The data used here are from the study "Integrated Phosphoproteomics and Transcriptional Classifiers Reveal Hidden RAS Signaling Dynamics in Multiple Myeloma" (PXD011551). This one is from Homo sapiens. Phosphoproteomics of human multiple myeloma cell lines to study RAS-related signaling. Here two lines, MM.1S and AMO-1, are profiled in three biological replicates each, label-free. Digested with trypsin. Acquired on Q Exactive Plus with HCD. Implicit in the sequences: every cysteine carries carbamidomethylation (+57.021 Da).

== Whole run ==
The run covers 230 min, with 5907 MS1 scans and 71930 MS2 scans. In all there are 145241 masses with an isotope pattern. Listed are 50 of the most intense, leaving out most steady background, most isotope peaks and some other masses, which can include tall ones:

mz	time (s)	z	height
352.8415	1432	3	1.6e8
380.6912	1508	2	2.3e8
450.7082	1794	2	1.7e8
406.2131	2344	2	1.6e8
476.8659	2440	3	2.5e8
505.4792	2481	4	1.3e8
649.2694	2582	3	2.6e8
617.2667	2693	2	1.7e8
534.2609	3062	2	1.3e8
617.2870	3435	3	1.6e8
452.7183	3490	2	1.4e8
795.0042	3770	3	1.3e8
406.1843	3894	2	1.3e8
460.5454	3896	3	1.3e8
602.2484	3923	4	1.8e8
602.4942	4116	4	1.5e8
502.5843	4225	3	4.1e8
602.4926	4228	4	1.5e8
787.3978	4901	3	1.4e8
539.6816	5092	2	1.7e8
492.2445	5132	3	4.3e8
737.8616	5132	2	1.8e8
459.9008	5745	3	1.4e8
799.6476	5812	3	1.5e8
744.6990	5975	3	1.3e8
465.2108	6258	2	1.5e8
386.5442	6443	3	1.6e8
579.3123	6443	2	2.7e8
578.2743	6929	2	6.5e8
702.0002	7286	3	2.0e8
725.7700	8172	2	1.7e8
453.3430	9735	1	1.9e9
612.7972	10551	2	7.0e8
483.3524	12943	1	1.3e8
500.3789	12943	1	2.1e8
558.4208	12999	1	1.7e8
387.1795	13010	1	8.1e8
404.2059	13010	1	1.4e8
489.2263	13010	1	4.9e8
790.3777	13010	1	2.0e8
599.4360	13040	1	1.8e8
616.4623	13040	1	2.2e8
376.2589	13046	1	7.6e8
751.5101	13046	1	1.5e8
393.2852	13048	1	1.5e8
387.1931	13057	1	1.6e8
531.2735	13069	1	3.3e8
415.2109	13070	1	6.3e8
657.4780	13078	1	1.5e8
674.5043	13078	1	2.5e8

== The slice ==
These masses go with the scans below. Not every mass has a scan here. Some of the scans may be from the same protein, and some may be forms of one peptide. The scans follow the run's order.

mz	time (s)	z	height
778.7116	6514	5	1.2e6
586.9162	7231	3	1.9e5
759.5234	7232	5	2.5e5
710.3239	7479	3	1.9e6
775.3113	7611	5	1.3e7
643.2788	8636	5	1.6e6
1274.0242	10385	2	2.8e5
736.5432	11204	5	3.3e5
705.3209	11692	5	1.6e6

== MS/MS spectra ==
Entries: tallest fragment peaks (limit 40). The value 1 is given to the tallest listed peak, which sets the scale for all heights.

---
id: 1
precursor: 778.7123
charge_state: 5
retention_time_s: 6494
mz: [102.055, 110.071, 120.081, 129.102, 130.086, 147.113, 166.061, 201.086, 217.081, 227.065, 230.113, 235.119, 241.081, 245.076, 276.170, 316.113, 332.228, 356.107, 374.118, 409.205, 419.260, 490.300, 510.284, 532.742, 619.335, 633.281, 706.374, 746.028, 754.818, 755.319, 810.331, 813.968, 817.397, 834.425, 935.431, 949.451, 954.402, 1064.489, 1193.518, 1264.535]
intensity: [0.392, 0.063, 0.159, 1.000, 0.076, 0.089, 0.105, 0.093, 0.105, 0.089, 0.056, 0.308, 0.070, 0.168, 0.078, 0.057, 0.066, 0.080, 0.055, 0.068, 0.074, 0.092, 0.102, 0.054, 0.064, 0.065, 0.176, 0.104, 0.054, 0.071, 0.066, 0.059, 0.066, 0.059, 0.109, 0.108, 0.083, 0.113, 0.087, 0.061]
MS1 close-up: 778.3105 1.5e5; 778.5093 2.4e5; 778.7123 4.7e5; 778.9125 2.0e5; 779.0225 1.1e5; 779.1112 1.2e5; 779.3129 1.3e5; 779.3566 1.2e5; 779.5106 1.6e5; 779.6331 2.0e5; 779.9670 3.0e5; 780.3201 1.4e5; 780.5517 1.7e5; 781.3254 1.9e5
Interpreted peaks:
147.113	y1
332.228	y3
419.260	y4
490.300	y5
619.335	y6
706.374	y7
834.425	y8
949.451	y9
1064.489	y10
532.742	y10(2+)
1193.518	y11
754.818	y14(2+)
276.170	b2
510.284	b4
129.102	y1-H2O
130.086	y1-NH3
817.397	y8-NH3
409.205	y8-NH3(2+)
810.331	y15-H2O(2+)
316.113	internal DEA
356.107	internal EDE-H2O
374.118	internal EDE
102.055	imm(E)
110.071	imm(H)
120.081	imm(F)
755.319	y14(2+) iso1
Putative IDs: {"FKPHPS[Phospho]NM[Oxidation]MSKLS[Phospho]SEDEEEDEAEDDQSEASGKK with an M+2 precursor": "outside chance", "FKPHPS[Phospho]NM[Oxidation]MSKLSS[Phospho]EDEEEDEAEDDQSEASGKK with an M+2 precursor": "outside chance", "FKPHPS[Phospho]NMM[Oxidation]S[Phospho]KLSSEDEEEDEAEDDQSEASGKK with an M+2 precursor": "outside chance", "FKPHPSNM[Oxidation]MS[Phospho]KLS[Phospho]SEDEEEDEAEDDQSEASGKK with an M+2 precursor": "outside chance"}
The site of the modification is ambiguous.

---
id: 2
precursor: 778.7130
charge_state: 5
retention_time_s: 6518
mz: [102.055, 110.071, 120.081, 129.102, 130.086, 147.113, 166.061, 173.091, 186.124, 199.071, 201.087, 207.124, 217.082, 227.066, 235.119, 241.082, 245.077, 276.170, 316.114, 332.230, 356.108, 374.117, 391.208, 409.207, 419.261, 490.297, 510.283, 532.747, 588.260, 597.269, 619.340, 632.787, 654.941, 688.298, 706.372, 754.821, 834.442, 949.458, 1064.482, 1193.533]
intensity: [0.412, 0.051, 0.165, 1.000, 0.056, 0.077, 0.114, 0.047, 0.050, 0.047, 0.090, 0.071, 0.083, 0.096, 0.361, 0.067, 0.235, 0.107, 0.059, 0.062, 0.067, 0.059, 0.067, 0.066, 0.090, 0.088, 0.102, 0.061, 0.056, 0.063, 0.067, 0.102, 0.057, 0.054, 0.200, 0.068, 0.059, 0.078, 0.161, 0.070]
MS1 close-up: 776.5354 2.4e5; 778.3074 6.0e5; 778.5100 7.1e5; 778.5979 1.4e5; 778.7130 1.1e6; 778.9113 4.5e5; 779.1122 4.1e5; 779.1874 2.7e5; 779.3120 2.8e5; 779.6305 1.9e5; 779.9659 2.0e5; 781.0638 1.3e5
Interpreted peaks:
147.113	y1
332.230	y3
419.261	y4
490.297	y5
619.340	y6
706.372	y7
949.458	y9
1064.482	y10
532.747	y10(2+)
1193.533	y11
597.269	y11(2+)
632.787	y12(2+)
754.821	y14(2+)
276.170	b2
510.283	b4
129.102	y1-H2O
130.086	y1-NH3
409.207	y8-NH3(2+)
588.260	y11-H2O(2+)
688.298	y13-H2O(2+)
316.114	internal DEA
356.108	internal EDE-H2O
374.117	internal EDE
102.055	imm(E)
110.071	imm(H)
120.081	imm(F)
Putative IDs: {"FKPHPS[Phospho]NMM[Oxidation]SKLS[Phospho]SEDEEEDEAEDDQSEASGKK with an M+2 precursor": "outside chance", "FKPHPS[Phospho]NMM[Oxidation]SKLSS[Phospho]EDEEEDEAEDDQSEASGKK with an M+2 precursor": "outside chance", "FKPHPS[Phospho]NMM[Oxidation]S[Phospho]KLSSEDEEEDEAEDDQSEASGKK with an M+2 precursor": "outside chance", "FKPHPSNMM[Oxidation]S[Phospho]KLS[Phospho]SEDEEEDEAEDDQSEASGKK with an M+2 precursor": "outside chance"}
The site of the modification is ambiguous.

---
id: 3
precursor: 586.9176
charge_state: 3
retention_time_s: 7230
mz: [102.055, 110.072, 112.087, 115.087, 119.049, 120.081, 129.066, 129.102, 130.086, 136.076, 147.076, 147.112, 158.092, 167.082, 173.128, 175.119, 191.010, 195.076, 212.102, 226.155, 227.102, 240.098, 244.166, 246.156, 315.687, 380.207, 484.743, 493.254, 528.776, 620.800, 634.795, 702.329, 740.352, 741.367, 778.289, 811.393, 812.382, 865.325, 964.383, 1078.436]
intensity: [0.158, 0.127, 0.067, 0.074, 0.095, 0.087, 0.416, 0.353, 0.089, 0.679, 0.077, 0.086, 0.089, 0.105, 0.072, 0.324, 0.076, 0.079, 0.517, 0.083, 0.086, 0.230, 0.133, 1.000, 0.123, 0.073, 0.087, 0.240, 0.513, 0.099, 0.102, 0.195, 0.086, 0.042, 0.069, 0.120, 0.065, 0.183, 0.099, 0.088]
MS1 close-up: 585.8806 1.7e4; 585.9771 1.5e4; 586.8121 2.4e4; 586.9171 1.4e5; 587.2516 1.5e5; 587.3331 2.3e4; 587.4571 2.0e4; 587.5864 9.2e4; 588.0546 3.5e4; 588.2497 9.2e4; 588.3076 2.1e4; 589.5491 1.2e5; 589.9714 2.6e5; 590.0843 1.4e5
Interpreted peaks:
175.119	y1
246.156	y2
315.687	y5(2+)
380.207	y6(2+)
493.254	y8(2+)
528.776	y9(2+)
158.092	y1-NH3
484.743	y8-NH3(2+)
620.800	y11-H3PO4(2+)
702.329	y12-H3PO4(2+)
240.098	b2-H2O
102.055	a1
227.102	internal PE
740.352	internal PEEIRD
112.087	imm(R-NH3)
136.076	imm(Y)
Putative IDs: {"EQYS[Phospho]DAPEEIRDAR": "secure"}

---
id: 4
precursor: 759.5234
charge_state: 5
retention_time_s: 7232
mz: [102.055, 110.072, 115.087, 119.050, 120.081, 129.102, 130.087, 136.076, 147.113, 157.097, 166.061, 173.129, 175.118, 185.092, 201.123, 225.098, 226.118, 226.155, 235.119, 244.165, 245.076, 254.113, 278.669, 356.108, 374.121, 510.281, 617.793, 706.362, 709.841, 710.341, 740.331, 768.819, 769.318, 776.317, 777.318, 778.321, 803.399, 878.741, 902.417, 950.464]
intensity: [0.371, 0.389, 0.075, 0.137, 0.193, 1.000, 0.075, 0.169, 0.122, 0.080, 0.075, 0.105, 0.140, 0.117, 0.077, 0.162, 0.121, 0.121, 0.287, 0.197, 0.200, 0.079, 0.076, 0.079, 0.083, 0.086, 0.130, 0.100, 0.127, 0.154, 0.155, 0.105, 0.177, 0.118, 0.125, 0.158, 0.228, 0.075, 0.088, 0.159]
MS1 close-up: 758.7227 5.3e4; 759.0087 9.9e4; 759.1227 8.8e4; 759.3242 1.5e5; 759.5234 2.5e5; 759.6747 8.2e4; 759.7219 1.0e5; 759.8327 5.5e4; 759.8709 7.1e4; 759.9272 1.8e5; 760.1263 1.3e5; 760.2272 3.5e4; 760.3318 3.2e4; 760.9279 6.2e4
Interpreted peaks:
147.113	y1
706.362	y7
510.281	b4
129.102	y1-H2O
130.087	y1-NH3
102.055	imm(E)
110.072	imm(H)
120.081	imm(F)
Putative IDs: {"FKPHPSNMMSKLS[Phospho]SEDEEEDEAEDDQSEASGKK with an M+2 precursor": "outside chance", "FKPHPSNMMS[Phospho]KLSSEDEEEDEAEDDQSEASGKK with an M+2 precursor": "outside chance", "FKPHPS[Phospho]NMMSKLSSEDEEEDEAEDDQSEASGKK with an M+2 precursor": "outside chance", "FKPHPSNMMSKLSS[Phospho]EDEEEDEAEDDQSEASGKK with an M+2 precursor": "outside chance"}
The site of the modification is ambiguous.

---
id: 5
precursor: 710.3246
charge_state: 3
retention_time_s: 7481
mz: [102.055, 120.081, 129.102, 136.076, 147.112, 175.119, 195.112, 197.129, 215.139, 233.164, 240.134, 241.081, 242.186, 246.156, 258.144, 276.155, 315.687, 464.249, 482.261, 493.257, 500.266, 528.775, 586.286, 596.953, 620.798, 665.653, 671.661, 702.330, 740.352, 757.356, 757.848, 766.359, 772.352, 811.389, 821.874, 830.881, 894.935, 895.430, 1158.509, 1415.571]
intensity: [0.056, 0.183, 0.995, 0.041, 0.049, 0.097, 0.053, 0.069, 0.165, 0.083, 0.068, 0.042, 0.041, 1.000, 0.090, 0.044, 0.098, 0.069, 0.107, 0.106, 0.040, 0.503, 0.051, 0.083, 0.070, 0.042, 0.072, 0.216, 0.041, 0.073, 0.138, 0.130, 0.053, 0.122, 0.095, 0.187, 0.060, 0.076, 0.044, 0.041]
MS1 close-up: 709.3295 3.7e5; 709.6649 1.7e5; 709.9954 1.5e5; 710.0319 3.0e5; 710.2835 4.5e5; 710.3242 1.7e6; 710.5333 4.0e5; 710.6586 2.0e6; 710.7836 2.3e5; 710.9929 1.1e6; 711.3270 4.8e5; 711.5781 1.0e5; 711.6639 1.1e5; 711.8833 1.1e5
Compared with scan 3, this peptide measures about 370.22 Da heavier. Recurring here: scan 3's y1, y2, y5(2+), y8(2+) and y9(2+).
Interpreted peaks:
175.119	y1
246.156	y2
315.687	y5(2+)
493.257	y8(2+)
528.775	y9(2+)
586.286	y10(2+)
500.266	b4
620.798	y11-H3PO4(2+)
702.330	y12-H3PO4(2+)
766.359	y13-H3PO4(2+)
830.881	y14-H3PO4(2+)
894.935	y15-H3PO4(2+)
482.261	b4-H2O
757.848	b13-H3PO4(2+)
102.055	a1
215.139	a2
240.134	internal KE-H2O
242.186	internal LK
258.144	internal KE
740.352	internal PEEIRD
136.076	imm(Y)
895.430	y15-H3PO4(2+) iso1
Putative IDs: {"ELKEQYS[Phospho]DAPEEIRDAR": "secure"}

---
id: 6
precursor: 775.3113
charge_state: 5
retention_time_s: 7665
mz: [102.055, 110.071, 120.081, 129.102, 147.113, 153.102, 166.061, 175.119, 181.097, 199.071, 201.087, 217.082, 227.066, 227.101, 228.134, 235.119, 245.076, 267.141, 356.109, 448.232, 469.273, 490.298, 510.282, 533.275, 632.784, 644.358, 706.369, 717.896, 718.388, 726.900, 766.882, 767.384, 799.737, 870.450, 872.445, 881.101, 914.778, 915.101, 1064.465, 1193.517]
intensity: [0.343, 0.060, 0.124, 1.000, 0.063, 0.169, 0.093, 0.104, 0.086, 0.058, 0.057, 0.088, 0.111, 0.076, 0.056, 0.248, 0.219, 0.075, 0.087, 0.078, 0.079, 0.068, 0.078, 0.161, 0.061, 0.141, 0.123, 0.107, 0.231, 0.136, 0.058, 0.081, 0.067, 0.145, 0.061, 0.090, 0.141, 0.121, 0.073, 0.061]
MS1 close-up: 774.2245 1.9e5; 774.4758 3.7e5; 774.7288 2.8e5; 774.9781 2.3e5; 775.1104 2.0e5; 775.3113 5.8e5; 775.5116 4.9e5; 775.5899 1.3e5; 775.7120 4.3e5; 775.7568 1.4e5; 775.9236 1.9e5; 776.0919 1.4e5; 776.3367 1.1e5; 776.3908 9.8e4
Interpreted peaks:
147.113	y1
490.298	y5
706.369	y7
1064.465	y10
1193.517	y11
632.784	y12(2+)
510.282	b4
129.102	y1-H2O
102.055	imm(E)
110.071	imm(H)
120.081	imm(F)
Putative IDs: {"FKPHPS[Phospho]NMMSKLS[Phospho]SEDEEEDEAEDDQSEASGKK with an M+1 precursor": "outside chance", "FKPHPS[Phospho]NMMSKLSS[Phospho]EDEEEDEAEDDQSEASGKK with an M+1 precursor": "outside chance", "FKPHPS[Phospho]NMMS[Phospho]KLSSEDEEEDEAEDDQSEASGKK with an M+1 precursor": "outside chance", "FKPHPSNMMS[Phospho]KLS[Phospho]SEDEEEDEAEDDQSEASGKK with an M+1 precursor": "outside chance"}
The site of the modification is ambiguous.

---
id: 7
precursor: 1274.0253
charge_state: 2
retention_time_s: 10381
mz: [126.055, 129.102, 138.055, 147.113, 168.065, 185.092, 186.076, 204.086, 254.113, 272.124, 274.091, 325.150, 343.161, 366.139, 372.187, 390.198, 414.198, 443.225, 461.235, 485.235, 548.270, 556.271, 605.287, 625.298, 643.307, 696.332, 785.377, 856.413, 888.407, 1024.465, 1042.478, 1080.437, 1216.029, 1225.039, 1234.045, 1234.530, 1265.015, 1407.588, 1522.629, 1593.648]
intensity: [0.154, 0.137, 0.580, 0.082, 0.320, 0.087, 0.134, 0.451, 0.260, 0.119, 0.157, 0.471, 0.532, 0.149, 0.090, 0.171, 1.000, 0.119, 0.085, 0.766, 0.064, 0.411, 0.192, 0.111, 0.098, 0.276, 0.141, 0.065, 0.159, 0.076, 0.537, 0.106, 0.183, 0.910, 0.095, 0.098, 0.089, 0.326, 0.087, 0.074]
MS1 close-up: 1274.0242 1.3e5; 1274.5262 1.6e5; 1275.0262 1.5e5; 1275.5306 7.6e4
Interpreted peaks:
147.113	y1
390.198	y4
461.235	y5
548.270	y6
605.287	y7
888.407	y10
1042.478	y12
372.187	b5
443.225	b6
129.102	y1-H2O
1024.465	y12-H2O
1407.588	b18-H3PO4
1225.039	precursor-H3PO4(2+)
1265.015	precursor-H2O(2+)
Putative IDs: {"AASAAAAS[Phospho]AAAASAASGS[Phospho]PGPGEGSAGGEK": "outside chance", "AASAAAASAAAAS[Phospho]AASGS[Phospho]PGPGEGSAGGEK": "outside chance", "AASAAAASAAAASAAS[Phospho]GS[Phospho]PGPGEGSAGGEK": "outside chance", "AASAAAAS[Phospho]AAAASAAS[Phospho]GSPGPGEGSAGGEK": "outside chance"}
The site of the modification is ambiguous.

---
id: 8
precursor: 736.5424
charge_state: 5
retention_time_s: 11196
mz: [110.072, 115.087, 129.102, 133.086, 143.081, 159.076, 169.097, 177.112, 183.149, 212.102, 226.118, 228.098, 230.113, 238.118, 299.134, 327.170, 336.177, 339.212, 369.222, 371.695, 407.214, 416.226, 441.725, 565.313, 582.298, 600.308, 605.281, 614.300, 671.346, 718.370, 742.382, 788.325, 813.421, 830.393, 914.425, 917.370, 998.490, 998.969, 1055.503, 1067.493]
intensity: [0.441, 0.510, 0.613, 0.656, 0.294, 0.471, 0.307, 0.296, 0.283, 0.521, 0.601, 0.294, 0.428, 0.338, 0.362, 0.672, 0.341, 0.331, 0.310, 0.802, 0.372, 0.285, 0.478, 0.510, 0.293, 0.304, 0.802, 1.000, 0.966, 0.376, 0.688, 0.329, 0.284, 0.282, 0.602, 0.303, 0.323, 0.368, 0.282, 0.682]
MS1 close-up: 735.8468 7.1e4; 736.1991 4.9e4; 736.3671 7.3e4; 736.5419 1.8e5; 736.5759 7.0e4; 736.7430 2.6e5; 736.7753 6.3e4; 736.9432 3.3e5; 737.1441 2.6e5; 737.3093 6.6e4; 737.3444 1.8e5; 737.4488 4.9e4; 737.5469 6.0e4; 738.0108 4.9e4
Interpreted peaks:
788.325	y6
917.370	y7
914.425	y17(2+)
416.226	b4
600.308	b6
671.346	b7
336.177	b7(2+)
742.382	b8
371.695	b8(2+)
813.421	b9
407.214	b9(2+)
582.298	b6-H2O
327.170	b7-H2O(2+)
441.725	b10-H3PO4(2+)
115.087	internal AA-CO
143.081	internal AA
159.076	internal SA
169.097	internal AP
212.102	internal SAA-H2O
226.118	internal PAG
230.113	internal SAA
110.072	imm(H)
Putative IDs: {"RSTAPSAAAS[Phospho]ASASAAASSPAGGGAEALELLEHCGVCR": "favoured", "RSTAPSAAASAS[Phospho]ASAAASSPAGGGAEALELLEHCGVCR": "outside chance"}
The site of the modification is ambiguous.

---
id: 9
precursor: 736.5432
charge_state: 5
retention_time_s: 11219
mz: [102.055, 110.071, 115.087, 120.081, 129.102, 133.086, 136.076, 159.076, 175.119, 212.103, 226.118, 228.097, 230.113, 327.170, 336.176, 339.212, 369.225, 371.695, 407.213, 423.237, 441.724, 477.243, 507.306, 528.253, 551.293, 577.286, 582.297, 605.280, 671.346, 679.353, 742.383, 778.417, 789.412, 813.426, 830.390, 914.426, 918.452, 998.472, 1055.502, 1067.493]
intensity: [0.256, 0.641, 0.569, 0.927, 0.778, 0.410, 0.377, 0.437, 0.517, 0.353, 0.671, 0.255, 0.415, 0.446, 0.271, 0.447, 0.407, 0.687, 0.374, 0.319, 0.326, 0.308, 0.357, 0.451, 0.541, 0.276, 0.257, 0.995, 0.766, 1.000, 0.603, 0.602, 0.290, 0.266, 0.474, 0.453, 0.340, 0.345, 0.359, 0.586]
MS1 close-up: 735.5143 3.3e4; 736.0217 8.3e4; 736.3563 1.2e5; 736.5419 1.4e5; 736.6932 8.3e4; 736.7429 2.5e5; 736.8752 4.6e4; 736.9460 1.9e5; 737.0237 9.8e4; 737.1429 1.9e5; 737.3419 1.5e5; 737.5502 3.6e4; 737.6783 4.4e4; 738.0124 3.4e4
Interpreted peaks:
175.119	y1
914.426	y17(2+)
998.472	y19(2+)
671.346	b7
336.176	b7(2+)
742.383	b8
371.695	b8(2+)
813.426	b9
407.213	b9(2+)
582.297	b6-H2O
327.170	b7-H2O(2+)
441.724	b10-H3PO4(2+)
477.243	b11-H3PO4(2+)
212.103	internal SAA-H2O
226.118	internal PAG
230.113	internal SAA
102.055	imm(E)
110.071	imm(H)
Putative IDs: {"RSTAPSAAAS[Phospho]ASASAAASSPAGGGAEALELLEHCGVCR": "uncertain"}

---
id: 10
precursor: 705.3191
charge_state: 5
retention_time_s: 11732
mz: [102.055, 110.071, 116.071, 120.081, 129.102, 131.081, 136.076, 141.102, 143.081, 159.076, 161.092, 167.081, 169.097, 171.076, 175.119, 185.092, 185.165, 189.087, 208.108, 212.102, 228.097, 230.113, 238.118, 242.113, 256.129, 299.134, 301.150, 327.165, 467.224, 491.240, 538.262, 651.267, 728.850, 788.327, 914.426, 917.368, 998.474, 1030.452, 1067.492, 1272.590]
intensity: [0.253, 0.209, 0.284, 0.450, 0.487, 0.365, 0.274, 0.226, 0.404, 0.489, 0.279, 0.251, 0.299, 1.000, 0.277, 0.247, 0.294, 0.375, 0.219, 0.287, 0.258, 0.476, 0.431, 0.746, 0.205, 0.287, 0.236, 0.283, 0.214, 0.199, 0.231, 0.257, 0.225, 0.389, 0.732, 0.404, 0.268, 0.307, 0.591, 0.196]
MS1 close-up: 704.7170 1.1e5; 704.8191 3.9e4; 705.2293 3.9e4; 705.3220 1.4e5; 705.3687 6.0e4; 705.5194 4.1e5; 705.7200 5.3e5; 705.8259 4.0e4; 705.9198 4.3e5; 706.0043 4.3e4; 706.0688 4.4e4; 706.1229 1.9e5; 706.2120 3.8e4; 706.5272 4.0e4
Interpreted peaks:
175.119	y1
491.240	y4
651.267	y5
788.327	y6
917.368	y7
1030.452	y8
1272.590	y10
728.850	y12(2+)
914.426	y17(2+)
998.474	y19(2+)
189.087	b2
171.076	b2-H2O
242.113	b3-H2O
161.092	a2
131.081	internal SA-CO
141.102	internal AP-CO
143.081	internal AA
159.076	internal SA
167.081	internal PS-H2O
169.097	internal AP
185.092	internal PS
212.102	internal SAA-H2O
230.113	internal SAA
238.118	internal APS-H2O
256.129	internal APS
301.150	internal SAAA
327.165	internal APSA
102.055	imm(E)
110.071	imm(H)
Putative IDs: {"STAPSAAASASASAAASS[Phospho]PAGGGAEALELLEHCGVCR": "outside chance", "STAPSAAAS[Phospho]ASASAAASSPAGGGAEALELLEHCGVCR": "outside chance", "STAPSAAASAS[Phospho]ASAAASSPAGGGAEALELLEHCGVCR": "outside chance", "STAPSAAASASAS[Phospho]AAASSPAGGGAEALELLEHCGVCR": "outside chance"}
The site of the modification is ambiguous.

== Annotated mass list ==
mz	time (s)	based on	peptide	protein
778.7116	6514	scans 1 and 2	FKPHPS[Phospho]NMM[Oxidation]SKLS[Phospho]SEDEEEDEAEDDQSEASGKK with an M+2 precursor (only a guess)	NGDN, if the peptide is right
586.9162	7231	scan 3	EQYS[Phospho]DAPEEIRDAR	NGDN
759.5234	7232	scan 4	FKPHPSNMMSKLS[Phospho]SEDEEEDEAEDDQSEASGKK with an M+2 precursor (only a guess)	NGDN, if the peptide is right
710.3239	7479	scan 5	ELKEQYS[Phospho]DAPEEIRDAR	NGDN
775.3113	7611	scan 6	FKPHPS[Phospho]NMMSKLS[Phospho]SEDEEEDEAEDDQSEASGKK with an M+1 precursor (only a guess)	NGDN, if the peptide is right
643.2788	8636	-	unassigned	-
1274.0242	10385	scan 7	AASAAAAS[Phospho]AAAASAASGS[Phospho]PGPGEGSAGGEK (only a guess)	TRIM28, if the peptide is right
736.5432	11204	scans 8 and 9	RSTAPSAAAS[Phospho]ASASAAASSPAGGGAEALELLEHCGVCR (uncertain)	TRIM28, if the peptide is right
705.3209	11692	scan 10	STAPSAAASASASAAASS[Phospho]PAGGGAEALELLEHCGVCR (only a guess)	TRIM28, if the peptide is right

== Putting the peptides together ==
- Scans 3 and 5: 2 peptides of Neuroguidin (NGDN, Q8NEJ9). These scans cover residues 208-224 of its 315 residues. Scans 1, 2, 4 and 6 may belong here too.